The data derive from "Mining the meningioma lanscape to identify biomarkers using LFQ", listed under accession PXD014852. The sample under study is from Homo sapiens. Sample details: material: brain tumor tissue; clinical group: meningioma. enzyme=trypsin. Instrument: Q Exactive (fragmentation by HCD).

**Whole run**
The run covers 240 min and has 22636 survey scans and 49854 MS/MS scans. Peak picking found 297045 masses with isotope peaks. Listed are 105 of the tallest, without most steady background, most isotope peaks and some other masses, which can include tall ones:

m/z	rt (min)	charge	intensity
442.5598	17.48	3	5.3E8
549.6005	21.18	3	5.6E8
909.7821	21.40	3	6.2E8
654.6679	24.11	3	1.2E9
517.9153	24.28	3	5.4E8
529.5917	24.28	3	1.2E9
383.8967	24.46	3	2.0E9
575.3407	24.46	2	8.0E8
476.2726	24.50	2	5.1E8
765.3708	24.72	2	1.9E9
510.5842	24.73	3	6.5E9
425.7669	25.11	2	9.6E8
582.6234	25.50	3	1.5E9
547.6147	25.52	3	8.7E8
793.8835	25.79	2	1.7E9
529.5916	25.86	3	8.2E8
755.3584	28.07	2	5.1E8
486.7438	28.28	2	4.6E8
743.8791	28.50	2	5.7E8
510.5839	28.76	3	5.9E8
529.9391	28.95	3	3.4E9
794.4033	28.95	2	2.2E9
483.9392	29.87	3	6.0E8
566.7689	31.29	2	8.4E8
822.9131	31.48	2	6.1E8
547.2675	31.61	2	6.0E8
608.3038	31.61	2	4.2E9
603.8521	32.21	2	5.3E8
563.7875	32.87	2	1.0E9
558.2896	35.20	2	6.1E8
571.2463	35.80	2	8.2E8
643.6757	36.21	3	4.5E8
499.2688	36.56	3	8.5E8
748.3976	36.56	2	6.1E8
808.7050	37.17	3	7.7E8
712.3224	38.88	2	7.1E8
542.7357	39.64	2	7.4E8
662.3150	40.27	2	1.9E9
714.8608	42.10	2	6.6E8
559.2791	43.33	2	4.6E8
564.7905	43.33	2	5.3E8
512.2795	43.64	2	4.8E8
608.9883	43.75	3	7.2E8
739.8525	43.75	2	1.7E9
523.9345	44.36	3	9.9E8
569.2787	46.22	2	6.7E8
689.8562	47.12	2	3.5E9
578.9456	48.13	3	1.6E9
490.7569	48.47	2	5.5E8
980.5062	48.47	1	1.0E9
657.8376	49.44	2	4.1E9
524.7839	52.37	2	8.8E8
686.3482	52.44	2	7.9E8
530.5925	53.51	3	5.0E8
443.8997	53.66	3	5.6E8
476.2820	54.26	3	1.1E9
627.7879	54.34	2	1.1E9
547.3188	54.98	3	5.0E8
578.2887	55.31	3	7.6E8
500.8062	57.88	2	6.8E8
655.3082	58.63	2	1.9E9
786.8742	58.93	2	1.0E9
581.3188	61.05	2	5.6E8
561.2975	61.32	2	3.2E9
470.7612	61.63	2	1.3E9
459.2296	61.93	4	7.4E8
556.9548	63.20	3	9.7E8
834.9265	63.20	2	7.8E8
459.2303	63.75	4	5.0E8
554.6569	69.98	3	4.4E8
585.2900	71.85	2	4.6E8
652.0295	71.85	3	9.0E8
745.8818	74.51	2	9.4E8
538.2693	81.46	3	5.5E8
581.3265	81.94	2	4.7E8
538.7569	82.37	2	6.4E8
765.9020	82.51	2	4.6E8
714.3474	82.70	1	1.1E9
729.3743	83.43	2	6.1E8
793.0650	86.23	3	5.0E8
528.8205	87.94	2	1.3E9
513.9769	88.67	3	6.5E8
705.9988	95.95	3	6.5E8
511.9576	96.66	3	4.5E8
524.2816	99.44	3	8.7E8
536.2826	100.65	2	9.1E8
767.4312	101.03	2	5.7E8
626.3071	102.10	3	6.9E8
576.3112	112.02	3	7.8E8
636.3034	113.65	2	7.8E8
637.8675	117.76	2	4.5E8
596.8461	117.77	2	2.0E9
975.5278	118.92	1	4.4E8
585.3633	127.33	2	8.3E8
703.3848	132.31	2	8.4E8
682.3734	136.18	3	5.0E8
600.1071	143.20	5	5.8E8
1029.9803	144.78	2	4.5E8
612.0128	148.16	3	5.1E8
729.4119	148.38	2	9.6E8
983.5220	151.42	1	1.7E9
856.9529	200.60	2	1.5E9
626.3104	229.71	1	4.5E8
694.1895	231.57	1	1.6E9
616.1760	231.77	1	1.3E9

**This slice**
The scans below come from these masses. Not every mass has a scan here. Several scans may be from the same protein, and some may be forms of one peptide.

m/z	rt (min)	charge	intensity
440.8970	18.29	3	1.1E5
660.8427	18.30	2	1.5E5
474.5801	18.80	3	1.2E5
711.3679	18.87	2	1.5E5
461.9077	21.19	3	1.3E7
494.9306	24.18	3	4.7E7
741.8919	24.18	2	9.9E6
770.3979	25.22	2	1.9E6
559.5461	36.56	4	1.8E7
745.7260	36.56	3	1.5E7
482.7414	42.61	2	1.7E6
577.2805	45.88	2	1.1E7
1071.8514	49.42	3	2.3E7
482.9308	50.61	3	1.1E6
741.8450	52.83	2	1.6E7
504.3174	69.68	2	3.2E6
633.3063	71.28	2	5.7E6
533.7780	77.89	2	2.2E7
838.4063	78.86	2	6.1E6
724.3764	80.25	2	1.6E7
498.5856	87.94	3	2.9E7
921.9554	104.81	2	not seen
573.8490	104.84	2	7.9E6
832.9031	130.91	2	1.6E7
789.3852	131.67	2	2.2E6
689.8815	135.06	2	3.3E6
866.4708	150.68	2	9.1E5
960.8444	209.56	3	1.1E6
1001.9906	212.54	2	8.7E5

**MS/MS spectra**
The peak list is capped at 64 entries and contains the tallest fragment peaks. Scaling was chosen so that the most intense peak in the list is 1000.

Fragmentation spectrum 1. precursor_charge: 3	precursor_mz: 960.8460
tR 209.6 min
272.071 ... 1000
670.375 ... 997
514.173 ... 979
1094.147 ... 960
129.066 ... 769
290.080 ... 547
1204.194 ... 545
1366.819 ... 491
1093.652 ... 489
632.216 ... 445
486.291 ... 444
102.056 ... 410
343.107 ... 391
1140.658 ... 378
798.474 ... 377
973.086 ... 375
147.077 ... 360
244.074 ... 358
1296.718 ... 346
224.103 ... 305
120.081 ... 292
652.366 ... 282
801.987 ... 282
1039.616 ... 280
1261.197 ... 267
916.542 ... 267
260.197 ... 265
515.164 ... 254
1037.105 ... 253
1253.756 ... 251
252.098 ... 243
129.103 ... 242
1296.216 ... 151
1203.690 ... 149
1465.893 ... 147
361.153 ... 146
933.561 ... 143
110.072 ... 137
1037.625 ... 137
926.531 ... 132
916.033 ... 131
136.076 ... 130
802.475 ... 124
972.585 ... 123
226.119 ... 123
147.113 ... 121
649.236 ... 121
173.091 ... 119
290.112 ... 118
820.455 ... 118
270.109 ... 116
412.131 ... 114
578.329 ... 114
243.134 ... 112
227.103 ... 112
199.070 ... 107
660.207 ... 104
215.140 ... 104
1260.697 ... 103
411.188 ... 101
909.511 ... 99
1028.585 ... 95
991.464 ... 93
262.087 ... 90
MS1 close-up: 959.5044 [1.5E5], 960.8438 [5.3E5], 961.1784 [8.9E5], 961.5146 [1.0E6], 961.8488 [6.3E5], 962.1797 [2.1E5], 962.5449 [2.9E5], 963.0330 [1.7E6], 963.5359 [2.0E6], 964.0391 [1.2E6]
Assigned peaks: y1 +K (147.113); y2 +L (260.197); y4 +PE (486.291); y6 +PS (670.375); y7 +K (798.474); y8 +Q (926.531); y9 +L (1039.616); y10 +T (1140.658); y11 +L (1253.756); y12 +L (1366.819); y13 +V (1465.893); y14(2+) +H (801.987); y16(2+) +LD (916.033); y17(2+) +L (972.585); y18(2+) +E (1037.105); y19(2+) +L (1093.652); y21(2+) +GY (1203.690); y22(2+) +N (1260.697); y23(2+) +A (1296.216); b2 +EC(cam) (290.080); y1-H2O (129.103); y6-H2O (652.366); y8-NH3 (909.511); y18-NH3(2+) (1028.585); b2-H2O (272.071); b3-H2O (343.107); b5-H2O (514.173); b5-NH3 (515.164); a1 (102.056); a2 (262.087); int(LT) (215.140); int(PE) (227.103); int(LE) (243.134); int(PSPE) (411.188); immonium H (110.072); immonium Y (136.076); y16(2+) iso1 (916.542); y19(2+) iso1 (1094.147); y22(2+) iso1 (1261.197); y23(2+) iso1 (1296.718)
Proposed peptide: EC(cam)ANGYLELLDHVLLTLQKPSPELK - 99%
From: Talin-1 (TLN1, Q9Y490)

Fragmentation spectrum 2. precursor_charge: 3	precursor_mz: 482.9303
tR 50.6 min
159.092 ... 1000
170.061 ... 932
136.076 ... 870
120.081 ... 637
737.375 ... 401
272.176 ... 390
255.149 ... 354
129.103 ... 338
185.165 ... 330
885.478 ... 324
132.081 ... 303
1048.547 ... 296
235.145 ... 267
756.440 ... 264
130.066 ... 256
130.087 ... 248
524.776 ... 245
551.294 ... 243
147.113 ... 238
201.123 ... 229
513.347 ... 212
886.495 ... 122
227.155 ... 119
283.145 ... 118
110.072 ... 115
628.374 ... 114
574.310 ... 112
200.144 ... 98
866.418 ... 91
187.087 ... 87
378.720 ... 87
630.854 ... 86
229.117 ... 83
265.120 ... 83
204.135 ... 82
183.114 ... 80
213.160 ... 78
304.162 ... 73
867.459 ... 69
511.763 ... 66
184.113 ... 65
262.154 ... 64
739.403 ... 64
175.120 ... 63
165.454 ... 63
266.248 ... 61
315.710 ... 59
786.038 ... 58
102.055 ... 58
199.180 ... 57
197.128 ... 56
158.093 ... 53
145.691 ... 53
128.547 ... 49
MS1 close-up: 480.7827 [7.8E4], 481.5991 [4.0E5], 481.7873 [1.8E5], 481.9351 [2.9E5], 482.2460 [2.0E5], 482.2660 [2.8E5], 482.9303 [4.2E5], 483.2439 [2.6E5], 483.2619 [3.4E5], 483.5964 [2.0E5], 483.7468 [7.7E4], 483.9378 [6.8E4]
Assigned peaks: y1 +K (147.113); y4 +RPL (513.347); y5 +D (628.374); y6 +Q (756.440); y6(2+) (378.720); y7 +E (885.478); y8 +Y (1048.547); y8(2+) (524.776); y9(2+) +V (574.310); y10(2+) +L (630.854); y1-H2O (129.103); y1-NH3 (130.087); y6-NH3 (739.403); y7-H2O (867.459); a2 (272.176); int(LV-CO) (185.165); int(LV) (213.160); immonium E (102.055); immonium Y (136.076); immonium W (159.092)
Proposed peptide: WLVYEQDRPLK - 99%
From: Phosphatidylethanolamine-binding protein 1 (PEBP1, P30086)

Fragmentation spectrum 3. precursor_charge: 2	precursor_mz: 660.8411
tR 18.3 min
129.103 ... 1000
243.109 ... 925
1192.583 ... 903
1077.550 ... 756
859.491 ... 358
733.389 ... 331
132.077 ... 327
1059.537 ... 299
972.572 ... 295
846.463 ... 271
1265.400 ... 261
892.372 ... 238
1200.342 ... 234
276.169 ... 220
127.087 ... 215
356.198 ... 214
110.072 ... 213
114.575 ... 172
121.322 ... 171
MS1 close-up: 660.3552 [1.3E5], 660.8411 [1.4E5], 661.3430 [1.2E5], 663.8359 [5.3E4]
Assigned peaks: y2 +TR (276.169); y6 (733.389); y7 +I (846.463); y10 +SGS (1077.550); y11 +D (1192.583); y10-H2O (1059.537)
Proposed peptide: KDSGSISLQETR - 90%
From: STE20-like serine/threonine-protein kinase (SLK, Q9H2G2)

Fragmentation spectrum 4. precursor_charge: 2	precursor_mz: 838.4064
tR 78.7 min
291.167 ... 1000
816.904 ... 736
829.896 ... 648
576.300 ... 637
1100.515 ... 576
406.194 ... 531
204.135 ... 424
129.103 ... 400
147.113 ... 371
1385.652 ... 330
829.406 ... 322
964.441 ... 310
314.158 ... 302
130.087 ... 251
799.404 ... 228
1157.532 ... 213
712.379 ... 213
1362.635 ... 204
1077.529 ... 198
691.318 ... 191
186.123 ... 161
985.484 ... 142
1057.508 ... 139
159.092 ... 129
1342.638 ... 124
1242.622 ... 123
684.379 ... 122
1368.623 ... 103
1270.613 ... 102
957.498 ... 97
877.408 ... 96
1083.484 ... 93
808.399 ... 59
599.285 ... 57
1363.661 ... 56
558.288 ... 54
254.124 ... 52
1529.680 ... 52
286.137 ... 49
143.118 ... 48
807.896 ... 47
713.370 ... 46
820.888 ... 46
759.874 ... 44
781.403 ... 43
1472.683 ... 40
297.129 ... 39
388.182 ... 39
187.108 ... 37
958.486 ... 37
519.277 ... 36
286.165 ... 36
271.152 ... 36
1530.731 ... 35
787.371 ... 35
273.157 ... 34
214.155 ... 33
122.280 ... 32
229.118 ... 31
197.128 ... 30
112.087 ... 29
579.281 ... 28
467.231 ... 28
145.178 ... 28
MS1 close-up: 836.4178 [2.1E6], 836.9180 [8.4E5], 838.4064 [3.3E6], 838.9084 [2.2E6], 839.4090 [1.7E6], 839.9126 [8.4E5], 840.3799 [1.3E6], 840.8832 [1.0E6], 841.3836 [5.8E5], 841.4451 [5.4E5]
Assigned peaks: y1 +K (147.113); y2 +G (204.135); y3 +S (291.167); y4 +D (406.194); y5 +L (519.277); y6 +G (576.300); y7 +D (691.318); y8 +W (877.408); y9 +S (964.441); y10 +I (1077.529); y13 +PTS (1362.635); y14(2+) +R (759.874); b2 +(carb)-NR (314.158); b5 +PTS (599.285); b6 +I (712.379); b7 +S (799.404); b8 +W (985.484); b9 +D (1100.515); b10 +G (1157.532); b10(2+) (579.281); b11 +L (1270.613); b12 +D (1385.652); b13 +S (1472.683); b14 +G (1529.680); y1-H2O (129.103); y1-NH3 (130.087); y2-H2O (186.123); y2-NH3 (187.108); y3-H2O (273.157); y4-H2O (388.182); y6-H2O (558.288); b2-NH3 (297.129); b7-H2O (781.403); b9-NH3 (1083.484); b12-NH3 (1368.623); a2 (286.165); a6 (684.379); a8 (957.498); a11 (1242.622); parent-H2O(2+) (829.406); parent-NH3(2+) (829.896); int(LD) (229.118); immonium R-NH3 (112.087); immonium W (159.092)
Proposed peptide: (carb)-NRPTSISWDGLDSGK - 80%
From: Phosphatidylethanolamine-binding protein 1 (PEBP1, P30086), if the peptide is right

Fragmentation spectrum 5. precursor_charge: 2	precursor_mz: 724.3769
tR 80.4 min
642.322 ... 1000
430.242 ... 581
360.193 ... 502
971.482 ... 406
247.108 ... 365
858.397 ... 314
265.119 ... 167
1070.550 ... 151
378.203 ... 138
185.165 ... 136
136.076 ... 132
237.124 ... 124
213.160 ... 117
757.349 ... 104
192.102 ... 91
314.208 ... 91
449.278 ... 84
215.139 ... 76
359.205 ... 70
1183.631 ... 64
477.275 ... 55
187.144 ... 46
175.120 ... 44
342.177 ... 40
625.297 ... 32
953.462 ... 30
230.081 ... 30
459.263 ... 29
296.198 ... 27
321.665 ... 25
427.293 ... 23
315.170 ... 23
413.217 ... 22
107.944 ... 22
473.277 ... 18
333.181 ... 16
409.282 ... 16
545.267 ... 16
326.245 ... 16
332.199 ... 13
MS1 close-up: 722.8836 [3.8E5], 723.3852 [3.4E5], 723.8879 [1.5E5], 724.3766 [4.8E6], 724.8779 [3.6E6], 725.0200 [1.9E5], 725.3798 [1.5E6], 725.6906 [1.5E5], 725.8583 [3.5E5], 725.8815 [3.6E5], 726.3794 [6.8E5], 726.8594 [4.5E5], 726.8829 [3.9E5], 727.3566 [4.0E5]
Assigned peaks: y1 +R (175.120); y3 +PS (359.205); y4 +A (430.242); y5 +D (545.267); y6 +P (642.322); y6(2+) (321.665); y7 +D (757.349); y8 +T (858.397); y9 +L (971.482); y10 +V (1070.550); y11 +L (1183.631); b2 +YT (265.119); b3 +L (378.203); b4 +V (477.275); y3-NH3 (342.177); y4-NH3 (413.217); y6-NH3 (625.297); b2-H2O (247.108); b3-H2O (360.193); b4-H2O (459.263); a2 (237.124); a4 (449.278); int(LV-CO) (185.165); int(TL-CO) (187.144); int(LV) (213.160); int(TL) (215.139); int(TLV-H2O) (296.198); int(TLV) (314.208); int(LVL) (326.245); int(TLVL) (427.293); immonium Y (136.076)
Proposed peptide: YTLVLTDPDAPSR - 99%
From: Phosphatidylethanolamine-binding protein 1 (PEBP1, P30086)

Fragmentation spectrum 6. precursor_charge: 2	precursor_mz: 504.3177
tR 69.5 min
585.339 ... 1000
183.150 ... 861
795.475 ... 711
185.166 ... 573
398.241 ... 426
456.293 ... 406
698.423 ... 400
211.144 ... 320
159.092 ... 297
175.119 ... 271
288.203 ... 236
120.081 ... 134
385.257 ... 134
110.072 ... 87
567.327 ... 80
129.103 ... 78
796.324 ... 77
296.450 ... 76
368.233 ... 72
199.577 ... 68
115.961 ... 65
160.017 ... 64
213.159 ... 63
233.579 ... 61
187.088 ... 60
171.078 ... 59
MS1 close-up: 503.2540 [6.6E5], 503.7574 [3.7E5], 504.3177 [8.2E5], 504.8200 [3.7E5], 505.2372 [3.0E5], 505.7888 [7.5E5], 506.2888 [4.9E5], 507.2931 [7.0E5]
Assigned peaks: y1 +R (175.119); y2 +I (288.203); y3 +P (385.257); y4 +A (456.293); y5 +E (585.339); y6 +I (698.423); y7 +P (795.475); y7(2+) (398.241); b2 +VL (213.159); y3-NH3 (368.233); y5-H2O (567.327); a2 (185.166); int(LP-CO) (183.150); int(LP) (211.144)
Proposed peptide: VLPIEAPIR - 99%
From: Cytochrome c oxidase subunit 2 (MT-CO2, P00403)

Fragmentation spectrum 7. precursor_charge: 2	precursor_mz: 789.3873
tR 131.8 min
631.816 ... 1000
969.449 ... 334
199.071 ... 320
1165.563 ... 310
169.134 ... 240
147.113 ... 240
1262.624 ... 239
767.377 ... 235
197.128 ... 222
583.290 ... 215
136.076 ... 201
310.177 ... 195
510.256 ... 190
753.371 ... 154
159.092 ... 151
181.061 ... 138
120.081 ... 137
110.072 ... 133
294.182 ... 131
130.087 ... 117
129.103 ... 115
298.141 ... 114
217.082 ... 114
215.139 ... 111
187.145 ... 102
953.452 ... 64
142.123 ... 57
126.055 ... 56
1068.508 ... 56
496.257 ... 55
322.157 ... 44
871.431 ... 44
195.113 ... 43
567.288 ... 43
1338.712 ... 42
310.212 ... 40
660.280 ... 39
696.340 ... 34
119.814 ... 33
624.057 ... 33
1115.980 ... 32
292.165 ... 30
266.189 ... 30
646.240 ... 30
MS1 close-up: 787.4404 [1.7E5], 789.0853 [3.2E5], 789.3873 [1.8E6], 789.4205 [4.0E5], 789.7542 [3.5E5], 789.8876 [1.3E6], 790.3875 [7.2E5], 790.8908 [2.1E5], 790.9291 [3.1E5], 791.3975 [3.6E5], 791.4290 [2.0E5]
Assigned peaks: y1 +K (147.113); y2 +Y (310.177); y3 +W (496.257); y5 +WA (753.371); y7 +TD (969.449); y8 +V (1068.508); y9 +P (1165.563); y9(2+) (583.290); y10 +P (1262.624); y10(2+) (631.816); b2 +ES (217.082); b5 +VPP (510.256); y1-H2O (129.103); y1-NH3 (130.087); y2-H2O (292.165); b2-H2O (199.071); b3-H2O (298.141); int(VP-CO) (169.134); int(PP) (195.113); int(VP) (197.128); int(VPP) (294.182); int(PPVTDW) (696.340); immonium Y (136.076); immonium W (159.092)
Proposed peptide: ESVPPVTDWAWYK - 99%
From: Basigin (BSG, P35613)

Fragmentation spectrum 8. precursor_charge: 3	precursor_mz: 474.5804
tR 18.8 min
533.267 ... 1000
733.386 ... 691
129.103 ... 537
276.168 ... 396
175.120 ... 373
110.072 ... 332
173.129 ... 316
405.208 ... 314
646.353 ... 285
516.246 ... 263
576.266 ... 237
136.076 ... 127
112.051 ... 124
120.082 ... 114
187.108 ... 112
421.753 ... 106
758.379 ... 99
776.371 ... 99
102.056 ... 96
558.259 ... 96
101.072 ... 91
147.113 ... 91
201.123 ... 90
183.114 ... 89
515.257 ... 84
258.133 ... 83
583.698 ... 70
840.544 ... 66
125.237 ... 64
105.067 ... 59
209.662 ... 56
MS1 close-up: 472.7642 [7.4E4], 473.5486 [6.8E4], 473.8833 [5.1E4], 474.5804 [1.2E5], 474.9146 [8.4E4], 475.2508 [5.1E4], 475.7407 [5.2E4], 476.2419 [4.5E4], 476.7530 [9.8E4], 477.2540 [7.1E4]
Assigned peaks: y1 +R (175.120); y2 +T (276.168); y3 +E (405.208); y4 +Q (533.267); y5 +L (646.353); y6 +S (733.386); b6 (576.266); b8 +IS (776.371); y4-H2O (515.257); y4-NH3 (516.246); y4-H2O(2+) (258.133); b6-H2O (558.259); b8-H2O (758.379); int(SI-CO) (173.129); int(SI-H2O) (183.114); int(SI) (201.123); immonium Q (101.072); immonium E (102.056)
Proposed peptide: TKDSGSISLQETR - 98%
From: STE20-like serine/threonine-protein kinase (SLK, Q9H2G2)

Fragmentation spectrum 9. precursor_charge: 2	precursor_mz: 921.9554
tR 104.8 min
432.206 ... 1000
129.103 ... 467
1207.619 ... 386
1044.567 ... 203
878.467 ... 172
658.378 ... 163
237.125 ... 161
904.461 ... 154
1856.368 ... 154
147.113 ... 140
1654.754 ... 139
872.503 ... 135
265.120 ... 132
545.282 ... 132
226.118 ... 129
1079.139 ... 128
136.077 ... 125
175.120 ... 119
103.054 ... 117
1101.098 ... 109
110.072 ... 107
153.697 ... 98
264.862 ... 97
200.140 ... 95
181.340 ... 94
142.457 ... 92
Assigned peaks: y1 +R (175.120); y3 +PC(cam) (432.206); y4 +I (545.282); y5 +I (658.378); y7 +TI (872.503); y9 +GD (1044.567); y10 +Y (1207.619); b2 +YT (265.120); a2 (237.125); immonium Y (136.077)
Proposed peptide: YTVNSAYGDTIIIPC(cam)R - 99%
From: CD166 antigen (ALCAM, Q13740)

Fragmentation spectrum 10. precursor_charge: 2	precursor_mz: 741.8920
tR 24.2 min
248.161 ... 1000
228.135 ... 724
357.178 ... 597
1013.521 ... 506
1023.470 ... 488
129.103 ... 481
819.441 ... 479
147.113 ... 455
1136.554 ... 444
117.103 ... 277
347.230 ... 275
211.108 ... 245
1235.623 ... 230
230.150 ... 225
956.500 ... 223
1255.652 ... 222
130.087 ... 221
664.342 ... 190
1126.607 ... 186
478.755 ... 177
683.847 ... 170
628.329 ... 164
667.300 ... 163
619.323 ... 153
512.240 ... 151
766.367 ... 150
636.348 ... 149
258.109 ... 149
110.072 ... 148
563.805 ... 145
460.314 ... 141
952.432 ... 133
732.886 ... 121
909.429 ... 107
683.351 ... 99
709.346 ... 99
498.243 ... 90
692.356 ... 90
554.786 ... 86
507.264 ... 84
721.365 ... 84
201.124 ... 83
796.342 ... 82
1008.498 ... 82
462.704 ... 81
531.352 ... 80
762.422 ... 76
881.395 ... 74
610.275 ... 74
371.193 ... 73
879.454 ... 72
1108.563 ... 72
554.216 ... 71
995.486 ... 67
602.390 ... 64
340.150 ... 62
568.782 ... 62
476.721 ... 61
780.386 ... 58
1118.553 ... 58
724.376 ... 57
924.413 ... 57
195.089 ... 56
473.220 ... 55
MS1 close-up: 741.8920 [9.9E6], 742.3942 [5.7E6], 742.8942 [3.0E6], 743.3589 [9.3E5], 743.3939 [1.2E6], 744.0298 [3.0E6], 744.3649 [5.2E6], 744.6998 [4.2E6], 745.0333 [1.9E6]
Assigned peaks: y1 +K (147.113); y2 +T (248.161); y3 +V (347.230); y4 +L (460.314); y5 +A (531.352); y6 +A (602.390); y7 +C(cam) (762.422); y8 +G (819.441); y9 +H (956.500); y9(2+) (478.755); y10 +G (1013.521); y10(2+) (507.264); y11 +L (1126.607); y11(2+) (563.805); y12 +E (1255.652); y12(2+) (628.329); y13(2+) +Q (692.356); b2 +VQ (228.135); b3 +E (357.178); b6 +LGH (664.342); b7 +G (721.365); b8 +C(cam) (881.395); b9 +A (952.432); b9(2+) (476.721); b10 +A (1023.470); b10(2+) (512.240); b11 +L (1136.554); b11(2+) (568.782); b12 +V (1235.623); y1-H2O (129.103); y1-NH3 (130.087); y2-H2O (230.150); y12-H2O(2+) (619.323); y13-H2O(2+) (683.351); y13-NH3(2+) (683.847); b2-NH3 (211.108); b3-NH3 (340.150); b11-H2O (1118.553); a6 (636.348); a11 (1108.563); parent-H2O(2+) (732.886); int(GH) (195.089); int(VT) (201.124); int(QE) (258.109); int(QEL) (371.193); immonium H (110.072)
Proposed peptide: VQELGHGC(cam)AALVTK - 99%
From: Talin-1 (TLN1, Q9Y490)

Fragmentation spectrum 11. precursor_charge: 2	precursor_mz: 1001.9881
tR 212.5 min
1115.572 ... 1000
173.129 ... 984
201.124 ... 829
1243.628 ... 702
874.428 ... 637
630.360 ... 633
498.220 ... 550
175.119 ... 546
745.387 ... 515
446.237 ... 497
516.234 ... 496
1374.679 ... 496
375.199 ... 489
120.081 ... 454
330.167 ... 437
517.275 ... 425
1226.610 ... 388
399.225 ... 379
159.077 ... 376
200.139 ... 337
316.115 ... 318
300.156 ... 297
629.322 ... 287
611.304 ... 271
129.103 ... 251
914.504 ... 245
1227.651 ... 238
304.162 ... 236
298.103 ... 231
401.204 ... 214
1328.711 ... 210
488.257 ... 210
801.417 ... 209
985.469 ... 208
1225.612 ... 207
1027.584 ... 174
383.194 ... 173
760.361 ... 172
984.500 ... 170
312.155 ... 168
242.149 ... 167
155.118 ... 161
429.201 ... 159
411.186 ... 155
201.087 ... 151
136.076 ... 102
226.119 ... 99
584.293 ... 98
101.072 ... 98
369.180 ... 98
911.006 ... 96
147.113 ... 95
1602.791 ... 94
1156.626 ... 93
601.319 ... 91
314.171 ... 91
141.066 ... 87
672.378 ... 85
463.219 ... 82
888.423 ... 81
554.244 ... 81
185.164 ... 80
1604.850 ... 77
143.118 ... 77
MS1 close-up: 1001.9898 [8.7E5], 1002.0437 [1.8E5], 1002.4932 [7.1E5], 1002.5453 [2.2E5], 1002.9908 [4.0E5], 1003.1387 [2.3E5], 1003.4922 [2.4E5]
Assigned peaks: y1 +R (175.119); y2 +E (304.162); y3 +A (375.199); y4 +A (446.237); y5 +A (517.275); y6 +L (630.360); y7 +D (745.387); y8 +E (874.428); y10 +LQ (1115.572); y11 +Q (1243.628); y12 +M (1374.679); y14 +DL (1602.791); b2 +SL (201.124); b3 +E (330.167); b4 +A (401.204); b5 +D (516.234); b6 +L (629.322); b7 +M (760.361); b8 +Q (888.423); y9-NH3 (985.469); y11-H2O (1225.612); y11-NH3 (1226.610); b3-H2O (312.155); b4-H2O (383.194); b5-H2O (498.220); b6-H2O (611.304); a2 (173.129); a6 (601.319); int(EA) (201.087); int(QL) (242.149); int(EAD-H2O) (298.103); int(ADL) (300.156); int(LEA) (314.171); int(EAD) (316.115); int(LEAD) (429.201); immonium Q (101.072)
Proposed peptide: SLEADLMQLQEDLAAAER - 99%
From: Myosin-11 (MYH11, P35749)

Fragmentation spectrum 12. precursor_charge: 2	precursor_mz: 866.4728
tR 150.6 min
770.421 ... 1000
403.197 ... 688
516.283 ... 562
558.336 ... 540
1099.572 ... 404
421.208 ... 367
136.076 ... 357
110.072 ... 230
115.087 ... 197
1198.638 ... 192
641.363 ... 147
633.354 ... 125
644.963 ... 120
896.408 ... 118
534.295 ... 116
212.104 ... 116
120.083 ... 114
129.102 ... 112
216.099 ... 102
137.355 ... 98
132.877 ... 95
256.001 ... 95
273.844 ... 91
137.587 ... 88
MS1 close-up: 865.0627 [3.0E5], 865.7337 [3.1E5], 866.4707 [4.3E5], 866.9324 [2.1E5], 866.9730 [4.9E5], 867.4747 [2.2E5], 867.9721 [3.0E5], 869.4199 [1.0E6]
Assigned peaks: y5 (558.336); y7 +PD (770.421); y10 +LTD (1099.572); y11 +V (1198.638); b3 +(carb)-LYT (421.208); b4 +L (534.295); b5 +V (633.354); b3-H2O (403.197); b4-H2O (516.283); a1 (129.102); immonium Y (136.076)
Proposed peptide: (carb)-LYTLVLTDPDAPSRK - 40%
From: Phosphatidylethanolamine-binding protein 1 (PEBP1, P30086), if the peptide is right

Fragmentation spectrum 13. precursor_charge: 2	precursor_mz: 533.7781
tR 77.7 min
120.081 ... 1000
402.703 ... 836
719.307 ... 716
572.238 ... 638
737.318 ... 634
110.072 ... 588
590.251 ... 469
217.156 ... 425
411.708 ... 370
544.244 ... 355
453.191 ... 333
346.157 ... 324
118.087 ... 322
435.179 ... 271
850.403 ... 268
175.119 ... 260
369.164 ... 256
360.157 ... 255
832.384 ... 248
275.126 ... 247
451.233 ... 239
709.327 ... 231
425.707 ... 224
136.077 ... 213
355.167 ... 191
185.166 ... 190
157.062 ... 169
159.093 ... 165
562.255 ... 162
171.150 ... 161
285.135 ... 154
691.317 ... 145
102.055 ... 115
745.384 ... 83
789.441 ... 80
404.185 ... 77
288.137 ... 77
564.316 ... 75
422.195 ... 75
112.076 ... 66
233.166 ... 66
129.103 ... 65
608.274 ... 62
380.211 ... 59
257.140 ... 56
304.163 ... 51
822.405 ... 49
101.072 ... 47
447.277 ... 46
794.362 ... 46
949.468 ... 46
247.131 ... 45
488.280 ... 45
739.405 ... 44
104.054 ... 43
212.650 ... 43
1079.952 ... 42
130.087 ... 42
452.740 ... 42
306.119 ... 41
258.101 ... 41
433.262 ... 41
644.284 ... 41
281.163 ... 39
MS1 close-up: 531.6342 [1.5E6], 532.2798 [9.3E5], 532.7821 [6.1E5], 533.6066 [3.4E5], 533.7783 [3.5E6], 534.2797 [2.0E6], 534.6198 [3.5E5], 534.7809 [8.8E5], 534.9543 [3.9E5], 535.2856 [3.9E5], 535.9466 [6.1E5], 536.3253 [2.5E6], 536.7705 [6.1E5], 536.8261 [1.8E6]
Assigned peaks: y1 +V (118.087); y2 +V (217.156); b3 +EWH (453.191); b4 +H (590.251); b5 +F (737.318); b5(2+) (369.164); b6 +L (850.403); b6(2+) (425.707); b7 +V (949.468); b3-H2O (435.179); b4-H2O (572.238); b5-H2O (719.307); b5-H2O(2+) (360.157); a1 (102.055); a2 (288.137); a4 (562.255); a5 (709.327); a6 (822.405); int(HH-CO) (247.131); int(HF-CO) (257.140); int(HH) (275.126); int(HF) (285.135); int(HHF) (422.195); int(WHHF) (608.274); immonium H (110.072); immonium F (120.081); immonium W (159.093)
Proposed peptide: EWHHFLVV - 95%
From: Phosphatidylethanolamine-binding protein 1 (PEBP1, P30086)

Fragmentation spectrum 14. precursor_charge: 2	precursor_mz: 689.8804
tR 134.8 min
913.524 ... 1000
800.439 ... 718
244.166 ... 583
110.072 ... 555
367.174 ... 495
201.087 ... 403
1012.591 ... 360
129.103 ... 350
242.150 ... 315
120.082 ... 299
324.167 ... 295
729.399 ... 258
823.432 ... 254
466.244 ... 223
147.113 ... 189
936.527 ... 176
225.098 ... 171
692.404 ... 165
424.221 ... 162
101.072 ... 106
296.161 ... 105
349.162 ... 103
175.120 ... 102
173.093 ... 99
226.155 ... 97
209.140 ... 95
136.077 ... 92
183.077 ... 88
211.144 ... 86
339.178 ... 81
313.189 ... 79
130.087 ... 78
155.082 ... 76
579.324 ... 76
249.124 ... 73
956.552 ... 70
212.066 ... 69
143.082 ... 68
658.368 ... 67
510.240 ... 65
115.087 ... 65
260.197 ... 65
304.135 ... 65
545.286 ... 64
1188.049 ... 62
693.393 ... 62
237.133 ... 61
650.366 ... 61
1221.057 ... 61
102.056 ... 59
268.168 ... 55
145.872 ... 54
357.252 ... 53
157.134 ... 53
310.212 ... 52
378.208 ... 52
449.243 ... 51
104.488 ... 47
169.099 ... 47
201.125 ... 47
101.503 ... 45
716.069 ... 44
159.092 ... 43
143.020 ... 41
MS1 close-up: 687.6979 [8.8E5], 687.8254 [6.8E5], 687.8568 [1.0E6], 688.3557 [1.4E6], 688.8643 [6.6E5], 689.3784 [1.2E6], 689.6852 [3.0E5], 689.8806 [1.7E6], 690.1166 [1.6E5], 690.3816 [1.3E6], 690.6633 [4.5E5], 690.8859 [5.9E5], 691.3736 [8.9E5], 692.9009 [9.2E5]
Assigned peaks: y1 +R (175.120); y5 (545.286); y6 +L (658.368); y7 +A (729.399); y8 +A (800.439); y9 +L (913.524); y10 +V (1012.591); b1 +(carb)-V (143.082); b3 +SH (367.174); b4 +V (466.244); b5 +L (579.324); b6 +A (650.366); b3-H2O (349.162); a1 (115.087); a3 (339.178); int(HV-CO) (209.140); int(SH) (225.098); int(HV) (237.133); int(LQ) (242.150); int(ALQ) (313.189); int(SHV) (324.167); immonium Q (101.072); immonium H (110.072)
Proposed peptide: (carb)-VSHVLAALQAGNR - 75%
From: Talin-1 (TLN1, Q9Y490), if the peptide is right

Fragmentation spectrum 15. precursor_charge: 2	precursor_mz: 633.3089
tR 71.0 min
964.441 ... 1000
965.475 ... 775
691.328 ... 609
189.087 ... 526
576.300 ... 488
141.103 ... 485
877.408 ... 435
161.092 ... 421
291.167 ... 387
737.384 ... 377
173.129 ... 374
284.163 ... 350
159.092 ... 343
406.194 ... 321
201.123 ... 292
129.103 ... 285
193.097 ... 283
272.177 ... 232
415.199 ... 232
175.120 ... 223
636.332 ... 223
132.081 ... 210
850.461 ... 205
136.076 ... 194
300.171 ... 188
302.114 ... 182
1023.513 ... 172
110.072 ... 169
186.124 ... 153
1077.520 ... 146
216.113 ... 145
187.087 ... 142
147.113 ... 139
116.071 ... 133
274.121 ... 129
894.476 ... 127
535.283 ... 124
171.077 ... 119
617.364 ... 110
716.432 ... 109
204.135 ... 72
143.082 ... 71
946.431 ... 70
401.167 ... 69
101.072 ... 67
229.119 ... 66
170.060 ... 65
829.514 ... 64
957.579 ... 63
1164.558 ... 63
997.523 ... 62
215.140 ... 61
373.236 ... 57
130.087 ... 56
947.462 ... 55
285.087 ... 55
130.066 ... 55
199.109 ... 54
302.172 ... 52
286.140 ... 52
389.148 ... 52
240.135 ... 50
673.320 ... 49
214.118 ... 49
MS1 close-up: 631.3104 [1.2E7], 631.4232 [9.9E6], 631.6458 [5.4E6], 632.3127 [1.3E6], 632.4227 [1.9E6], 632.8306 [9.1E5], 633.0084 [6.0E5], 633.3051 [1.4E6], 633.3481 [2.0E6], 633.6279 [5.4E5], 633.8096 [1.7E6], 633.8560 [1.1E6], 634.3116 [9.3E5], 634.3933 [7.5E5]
Assigned peaks: y1 +K (147.113); y2 +G (204.135); y3 +S (291.167); y4 +D (406.194); y6 +GL (576.300); y7 +D (691.328); y8 +W (877.408); y9 +S (964.441); y10 +I (1077.520); y11 +S (1164.558); b2 +TS (189.087); b3 +I (302.172); y1-H2O (129.103); y1-NH3 (130.087); y2-H2O (186.124); y7-H2O (673.320); y9-H2O (946.431); b2-H2O (171.077); b3-H2O (284.163); a2 (161.092); int(SI-CO) (173.129); int(SI) (201.123); int(LD) (229.119); int(SW) (274.121); int(DGL) (286.140); int(WD) (302.114); int(SWD) (389.148); int(DGLD) (401.167); immonium W (159.092)
Proposed peptide: TSISWDGLDSGK - 90%
From: Phosphatidylethanolamine-binding protein 1 (PEBP1, P30086)

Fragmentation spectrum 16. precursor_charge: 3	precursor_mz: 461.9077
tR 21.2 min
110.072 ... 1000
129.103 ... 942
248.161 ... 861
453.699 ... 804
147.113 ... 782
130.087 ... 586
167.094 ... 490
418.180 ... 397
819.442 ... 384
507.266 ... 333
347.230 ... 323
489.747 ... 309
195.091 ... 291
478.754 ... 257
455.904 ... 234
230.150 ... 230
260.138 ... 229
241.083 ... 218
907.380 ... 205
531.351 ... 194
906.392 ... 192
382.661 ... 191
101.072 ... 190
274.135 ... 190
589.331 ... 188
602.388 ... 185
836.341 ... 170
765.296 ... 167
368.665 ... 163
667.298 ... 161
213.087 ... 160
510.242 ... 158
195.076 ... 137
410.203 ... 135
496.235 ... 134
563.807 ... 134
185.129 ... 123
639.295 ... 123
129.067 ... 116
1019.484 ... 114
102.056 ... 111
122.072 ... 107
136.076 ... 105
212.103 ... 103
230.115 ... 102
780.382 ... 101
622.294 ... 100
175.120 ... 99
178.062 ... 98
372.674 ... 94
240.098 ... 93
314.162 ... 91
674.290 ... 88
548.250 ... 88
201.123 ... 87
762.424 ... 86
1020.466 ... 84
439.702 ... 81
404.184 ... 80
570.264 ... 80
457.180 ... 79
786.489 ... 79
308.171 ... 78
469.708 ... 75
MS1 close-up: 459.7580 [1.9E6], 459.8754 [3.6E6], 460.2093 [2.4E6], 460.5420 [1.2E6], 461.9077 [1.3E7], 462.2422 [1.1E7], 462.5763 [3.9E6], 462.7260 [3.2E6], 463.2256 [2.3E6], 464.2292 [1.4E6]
Compared with scan 10, this peptide measures about 99.07 Da lighter. Recurring here: scan 10's y3, y5, y6, y7, y8, y9(2+), y10(2+) and y11(2+). Moved by the same mass: scan 10's b7 to 622.294 (b6 here).
Assigned peaks: y1 +K (147.113); y2 +T (248.161); y3 +V (347.230); y5 +AL (531.351); y6 +A (602.388); y7 +C(cam) (762.424); y8 +G (819.442); y9(2+) +H (478.754); y10(2+) +G (507.266); y11(2+) +L (563.807); b6 (622.294); y1-H2O (129.103); y1-NH3 (130.087); y2-H2O (230.150); b2-H2O (240.098); b2-NH3 (241.083); b4-H2O (410.203); b5-NH3 (548.250); b5-H2O(2+) (274.135); b7-NH3 (765.296); b7-H2O(2+) (382.661); b8-NH3 (836.341); b8-H2O(2+) (418.180); b9-H2O (906.392); b9-NH3 (907.380); b9-H2O(2+) (453.699); b10-H2O (1019.484); b10-NH3 (1020.466); b10-H2O(2+) (510.242); a1 (101.072); a2 (230.115); parent-H2O(3+) (455.904); int(AL) (185.129); int(VT) (201.123); int(LGH) (308.171); immonium E (102.056); immonium H (110.072)
Proposed peptide: QELGHGC(cam)AALVTK - 99%
From: Talin-1 (TLN1, Q9Y490)

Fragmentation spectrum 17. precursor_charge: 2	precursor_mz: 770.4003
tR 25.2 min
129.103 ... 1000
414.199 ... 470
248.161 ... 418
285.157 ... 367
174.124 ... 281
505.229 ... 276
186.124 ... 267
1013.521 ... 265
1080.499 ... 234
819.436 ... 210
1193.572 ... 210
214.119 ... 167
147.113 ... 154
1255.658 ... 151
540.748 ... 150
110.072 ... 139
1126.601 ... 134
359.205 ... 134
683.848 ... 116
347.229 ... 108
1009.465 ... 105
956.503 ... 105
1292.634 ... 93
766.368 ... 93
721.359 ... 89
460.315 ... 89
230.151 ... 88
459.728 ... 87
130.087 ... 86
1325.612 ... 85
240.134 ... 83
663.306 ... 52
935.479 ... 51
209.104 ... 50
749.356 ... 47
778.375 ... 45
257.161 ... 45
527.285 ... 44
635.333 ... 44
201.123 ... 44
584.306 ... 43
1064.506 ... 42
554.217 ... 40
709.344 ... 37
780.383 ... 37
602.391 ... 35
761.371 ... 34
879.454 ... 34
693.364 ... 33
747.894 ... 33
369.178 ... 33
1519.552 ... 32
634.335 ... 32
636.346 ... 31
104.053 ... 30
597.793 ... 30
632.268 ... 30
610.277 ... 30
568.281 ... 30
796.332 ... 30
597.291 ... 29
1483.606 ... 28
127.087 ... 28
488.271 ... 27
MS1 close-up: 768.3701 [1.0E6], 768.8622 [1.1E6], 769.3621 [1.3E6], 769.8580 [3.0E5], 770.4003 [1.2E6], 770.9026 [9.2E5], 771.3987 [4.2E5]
Compared with scan 10, this peptide measures about 57.02 Da heavier. Recurring here: that scan's y3, y4, y6, y8, y9, y10, y11 and y12. Shifted by that mass: scan 10's b2 to 285.157, b3 to 414.199, b6 to 721.359, b7 to 778.375, b9 to 1009.465.
Assigned peaks: y1 +K (147.113); y2 +T (248.161); y3 +V (347.229); y4 +L (460.315); y6 +AA (602.391); y8 +GC(cam) (819.436); y9 +H (956.503); y10 +G (1013.521); y11 +L (1126.601); y12 +E (1255.658); b2 +(cam)-VQ (285.157); b3 +E (414.199); b4 +L (527.285); b5 +G (584.306); b6 +H (721.359); b7 +G (778.375); b9 +C(cam)A (1009.465); b9(2+) (505.229); b10 +A (1080.499); b10(2+) (540.748); b11 +L (1193.572); b11(2+) (597.291); b12 +V (1292.634); y1-NH3 (130.087); y2-H2O (230.151); y13-NH3(2+) (683.848); b7-NH3 (761.371); a1 (129.103); a2 (257.161); a6 (693.364); int(VT) (201.123); immonium H (110.072); b11(2+) iso1 (597.793)
Proposed peptide: (cam)-VQELGHGC(cam)AALVTK - 70%
From: Talin-1 (TLN1, Q9Y490), if the peptide is right

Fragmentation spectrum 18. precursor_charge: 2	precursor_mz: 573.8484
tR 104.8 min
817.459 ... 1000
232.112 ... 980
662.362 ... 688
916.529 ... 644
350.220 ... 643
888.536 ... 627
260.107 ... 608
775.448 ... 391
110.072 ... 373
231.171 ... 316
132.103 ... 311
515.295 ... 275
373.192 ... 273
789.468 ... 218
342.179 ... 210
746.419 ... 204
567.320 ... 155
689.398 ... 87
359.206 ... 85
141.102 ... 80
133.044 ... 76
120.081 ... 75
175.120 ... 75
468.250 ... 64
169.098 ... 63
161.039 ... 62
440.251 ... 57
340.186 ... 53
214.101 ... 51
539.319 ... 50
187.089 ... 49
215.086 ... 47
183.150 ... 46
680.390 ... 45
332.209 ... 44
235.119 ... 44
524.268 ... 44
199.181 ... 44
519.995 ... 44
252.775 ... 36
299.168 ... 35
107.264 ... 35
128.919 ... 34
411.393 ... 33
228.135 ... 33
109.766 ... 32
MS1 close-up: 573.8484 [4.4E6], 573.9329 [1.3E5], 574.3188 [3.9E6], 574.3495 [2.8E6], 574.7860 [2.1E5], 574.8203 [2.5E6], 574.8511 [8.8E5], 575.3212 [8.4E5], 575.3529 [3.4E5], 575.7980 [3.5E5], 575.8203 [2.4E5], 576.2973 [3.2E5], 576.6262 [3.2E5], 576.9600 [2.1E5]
Assigned peaks: y1 +I (132.103); y2 +V (231.171); b3 +VLH (350.220); b6 +PLE (689.398); b7 +G (746.419); b8 +A (817.459); b9 +V (916.529); b3-H2O (332.209); a8 (789.468); a9 (888.536); int(GAV) (228.135); int(PLE) (340.186); int(PLEGA) (468.250); int(PLEGAV) (567.320); immonium H (110.072)
Proposed peptide: VLHPLEGAVVI - 99%
From: CD166 antigen (ALCAM, Q13740)

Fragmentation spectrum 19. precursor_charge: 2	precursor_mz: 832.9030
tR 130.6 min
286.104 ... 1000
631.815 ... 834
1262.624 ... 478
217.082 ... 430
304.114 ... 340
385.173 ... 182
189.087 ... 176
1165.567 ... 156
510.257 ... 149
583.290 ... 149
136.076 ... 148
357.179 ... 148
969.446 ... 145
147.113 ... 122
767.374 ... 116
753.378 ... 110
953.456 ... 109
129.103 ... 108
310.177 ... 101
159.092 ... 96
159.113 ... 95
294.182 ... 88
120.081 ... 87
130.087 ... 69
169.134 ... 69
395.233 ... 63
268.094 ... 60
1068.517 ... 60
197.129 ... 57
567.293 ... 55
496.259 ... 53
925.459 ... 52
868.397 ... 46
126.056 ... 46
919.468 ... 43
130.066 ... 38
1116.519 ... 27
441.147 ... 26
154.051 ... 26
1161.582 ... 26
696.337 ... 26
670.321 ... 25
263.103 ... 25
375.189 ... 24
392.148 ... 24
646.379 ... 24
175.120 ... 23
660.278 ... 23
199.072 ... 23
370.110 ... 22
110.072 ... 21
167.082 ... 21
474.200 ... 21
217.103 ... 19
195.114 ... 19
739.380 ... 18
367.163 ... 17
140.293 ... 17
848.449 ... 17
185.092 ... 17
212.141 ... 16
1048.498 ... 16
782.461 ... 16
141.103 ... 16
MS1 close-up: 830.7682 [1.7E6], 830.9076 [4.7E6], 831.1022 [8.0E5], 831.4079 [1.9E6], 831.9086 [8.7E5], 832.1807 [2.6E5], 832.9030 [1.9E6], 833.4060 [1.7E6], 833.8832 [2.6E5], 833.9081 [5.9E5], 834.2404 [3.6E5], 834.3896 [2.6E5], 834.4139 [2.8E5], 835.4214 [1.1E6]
Relative to scan 7, the neutral mass is about 87.03 Da heavier. Recurring here: scan 7's y3, y5, y7, y8, y9, y9(2+), y10 and y10(2+). Moved by the same mass: that scan's b2 to 304.114 (b3 here).
Assigned peaks: y1 +K (147.113); y2 +Y (310.177); y3 +W (496.259); y4 +A (567.293); y5 +W (753.378); y6 +D (868.397); y7 +T (969.446); y8 +V (1068.517); y9 +P (1165.567); y9(2+) (583.290); y10 +P (1262.624); y10(2+) (631.815); b2 +SE (217.082); b3 +S (304.114); y1-H2O (129.103); y1-NH3 (130.087); b2-H2O (199.072); b3-H2O (286.104); b4-H2O (385.173); a2 (189.087); int(VP-CO) (169.134); int(PP) (195.114); int(VP) (197.129); int(VPP) (294.182); int(PPVT) (395.233); int(TDWA) (474.200); int(PPVTD) (510.257); int(PVTDWA) (670.321); int(PPVTDW) (696.337); immonium Y (136.076); immonium W (159.092)
Proposed peptide: SESVPPVTDWAWYK - 99%
From: Basigin (BSG, P35613)

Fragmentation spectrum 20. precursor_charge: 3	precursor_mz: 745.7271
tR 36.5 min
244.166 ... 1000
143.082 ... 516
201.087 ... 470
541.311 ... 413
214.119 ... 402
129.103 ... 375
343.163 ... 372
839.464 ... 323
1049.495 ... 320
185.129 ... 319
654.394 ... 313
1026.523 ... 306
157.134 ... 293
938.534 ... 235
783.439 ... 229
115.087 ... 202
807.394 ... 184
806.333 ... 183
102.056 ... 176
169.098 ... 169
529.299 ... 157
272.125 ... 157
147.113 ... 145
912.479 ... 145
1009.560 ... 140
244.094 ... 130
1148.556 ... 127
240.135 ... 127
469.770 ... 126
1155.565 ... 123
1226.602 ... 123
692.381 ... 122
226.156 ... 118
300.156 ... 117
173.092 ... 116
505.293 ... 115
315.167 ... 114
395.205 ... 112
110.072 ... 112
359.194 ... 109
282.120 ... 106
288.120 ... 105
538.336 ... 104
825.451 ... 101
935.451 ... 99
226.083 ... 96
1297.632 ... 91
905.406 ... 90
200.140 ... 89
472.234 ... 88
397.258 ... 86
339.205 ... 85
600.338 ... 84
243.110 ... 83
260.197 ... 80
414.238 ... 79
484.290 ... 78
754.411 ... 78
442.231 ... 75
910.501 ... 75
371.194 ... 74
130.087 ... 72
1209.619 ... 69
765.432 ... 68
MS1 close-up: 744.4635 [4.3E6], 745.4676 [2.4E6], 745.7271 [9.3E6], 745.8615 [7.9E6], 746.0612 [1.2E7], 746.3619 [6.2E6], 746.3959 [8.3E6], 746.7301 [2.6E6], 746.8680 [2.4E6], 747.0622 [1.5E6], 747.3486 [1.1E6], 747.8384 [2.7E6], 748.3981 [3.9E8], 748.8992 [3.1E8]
Assigned peaks: y1 +K (147.113); y2 +I (260.197); y3 +H (397.258); y4 +S (484.290); y5 +G (541.311); y6 +I (654.394); y7 +E (783.439); y8 +E (912.479); y9 +N (1026.523); y10 +E (1155.565); y11 +A (1226.602); y12 +A (1297.632); b2 +LA (185.129); b6 (600.338); b9 +PAA (839.464); b10 +V (938.534); b10(2+) (469.770); b11 +A (1009.560); b11(2+) (505.293); y1-H2O (129.103); y1-NH3 (130.087); y7-H2O (765.432); a2 (157.134); a3 (244.166); int(AA-CO) (115.087); int(AA) (143.082); int(PA) (169.098); int(EA-CO) (173.092); int(AK) (200.140); int(EA) (201.087); int(EN-H2O) (226.083); int(KP) (226.156); int(PAA) (240.135); int(EN) (244.094); int(AAE) (272.125); int(GSH) (282.120); int(ASE) (288.120); int(EIG) (300.156); int(PAAV) (339.205); int(VAAE) (371.194); int(IGSH) (395.205); immonium E (102.056); immonium H (110.072)
Proposed peptide: LASEAKPAAVAAENEEIGSHIK - 99%
From: Talin-1 (TLN1, Q9Y490)

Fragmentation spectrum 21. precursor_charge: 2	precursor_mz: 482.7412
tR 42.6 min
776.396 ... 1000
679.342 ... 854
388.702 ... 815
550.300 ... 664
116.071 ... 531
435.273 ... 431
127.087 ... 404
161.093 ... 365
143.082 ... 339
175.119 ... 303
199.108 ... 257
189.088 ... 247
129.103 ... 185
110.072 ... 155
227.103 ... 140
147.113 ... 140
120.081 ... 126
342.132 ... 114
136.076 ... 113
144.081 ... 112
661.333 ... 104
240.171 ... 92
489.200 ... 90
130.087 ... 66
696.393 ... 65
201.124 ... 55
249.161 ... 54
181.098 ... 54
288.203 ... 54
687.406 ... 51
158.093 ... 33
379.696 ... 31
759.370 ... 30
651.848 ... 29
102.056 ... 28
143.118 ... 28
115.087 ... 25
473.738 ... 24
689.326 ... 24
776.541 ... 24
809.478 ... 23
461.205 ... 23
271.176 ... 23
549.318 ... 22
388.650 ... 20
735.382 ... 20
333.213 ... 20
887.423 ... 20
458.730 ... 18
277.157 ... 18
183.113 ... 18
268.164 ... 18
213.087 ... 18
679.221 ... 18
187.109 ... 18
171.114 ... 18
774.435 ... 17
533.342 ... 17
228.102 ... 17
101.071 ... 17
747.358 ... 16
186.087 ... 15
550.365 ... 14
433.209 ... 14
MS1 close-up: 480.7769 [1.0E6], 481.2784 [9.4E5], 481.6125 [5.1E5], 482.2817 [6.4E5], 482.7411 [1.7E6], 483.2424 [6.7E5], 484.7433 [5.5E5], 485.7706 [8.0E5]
Assigned peaks: y1 +R (175.119); y2 +I (288.203); y3 +F (435.273); y4 +D (550.300); y5 +E (679.342); y6 +P (776.396); y6(2+) (388.702); b2 +ST (189.088); y1-NH3 (158.093); y2-NH3 (271.176); y5-H2O (661.333); y6-NH3 (759.370); y6-H2O(2+) (379.696); a2 (161.093); parent-H2O(2+) (473.738); int(TP-CO) (171.114); int(TP-H2O) (181.098); int(TP) (199.108); int(PE) (227.103); int(PED) (342.132); int(PEDF) (489.200); immonium E (102.056); immonium F (120.081)
Proposed peptide: STPEDFIR - 99%
From: Talin-1 (TLN1, Q9Y490)

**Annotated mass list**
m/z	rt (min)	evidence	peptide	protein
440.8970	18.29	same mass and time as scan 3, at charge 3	KDSGSISLQETR	SLK
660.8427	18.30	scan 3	KDSGSISLQETR	SLK
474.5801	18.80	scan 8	TKDSGSISLQETR	SLK
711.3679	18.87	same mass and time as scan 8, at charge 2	TKDSGSISLQETR	SLK
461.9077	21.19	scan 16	QELGHGC(cam)AALVTK	TLN1
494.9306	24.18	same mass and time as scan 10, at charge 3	VQELGHGC(cam)AALVTK	TLN1
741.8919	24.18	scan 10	VQELGHGC(cam)AALVTK	TLN1
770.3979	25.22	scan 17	(cam)-VQELGHGC(cam)AALVTK (uncertain)	TLN1, if the peptide is right
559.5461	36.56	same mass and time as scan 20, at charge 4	LASEAKPAAVAAENEEIGSHIK	TLN1
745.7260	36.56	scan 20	LASEAKPAAVAAENEEIGSHIK	TLN1
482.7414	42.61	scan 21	STPEDFIR	TLN1
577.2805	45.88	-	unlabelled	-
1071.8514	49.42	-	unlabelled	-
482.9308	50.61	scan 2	WLVYEQDRPLK	PEBP1
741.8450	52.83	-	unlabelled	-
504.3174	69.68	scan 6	VLPIEAPIR	MT-CO2
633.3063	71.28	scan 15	TSISWDGLDSGK	PEBP1
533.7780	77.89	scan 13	EWHHFLVV	PEBP1
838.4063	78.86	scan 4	(carb)-NRPTSISWDGLDSGK (uncertain)	PEBP1, if the peptide is right
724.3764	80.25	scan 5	YTLVLTDPDAPSR	PEBP1
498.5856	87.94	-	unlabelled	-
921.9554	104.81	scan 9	YTVNSAYGDTIIIPC(cam)R	ALCAM
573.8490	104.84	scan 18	VLHPLEGAVVI	ALCAM
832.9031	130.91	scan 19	SESVPPVTDWAWYK	BSG
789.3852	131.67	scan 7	ESVPPVTDWAWYK	BSG
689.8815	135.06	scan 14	(carb)-VSHVLAALQAGNR (uncertain)	TLN1, if the peptide is right
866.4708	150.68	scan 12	(carb)-LYTLVLTDPDAPSRK (only a guess)	PEBP1, if the peptide is right
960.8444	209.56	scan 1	EC(cam)ANGYLELLDHVLLTLQKPSPELK	TLN1
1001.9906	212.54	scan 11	SLEADLMQLQEDLAAAER	MYH11

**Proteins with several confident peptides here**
- Scans 1, 10, 16, 20 and 21: 5 peptides of Talin-1 (TLN1, Q9Y490). These scans cover residues 1896-1917, 1920-1933, 2170-2177 and 2242-2266 of its 2541 residues. Scans 14 and 17 may belong here too.
- Scans 2, 5, 13 and 15: 4 peptides of Phosphatidylethanolamine-binding protein 1 (PEBP1, P30086). These scans cover residues 51-62, 64-76, 83-90 and 122-132 of its 187 residues. Scans 4 and 12 may belong here too.
- Scans 3 and 8: 2 peptides of STE20-like serine/threonine-protein kinase (SLK, Q9H2G2). These scans cover residues 774-786 of its 1235 residues.
- Scans 7 and 19: 2 peptides of Basigin (BSG, P35613). These scans cover residues 244-257 of its 385 residues.
- Scans 9 and 18: 2 peptides of CD166 antigen (ALCAM, Q13740). These scans cover residues 29-44 and 176-186 of its 583 residues.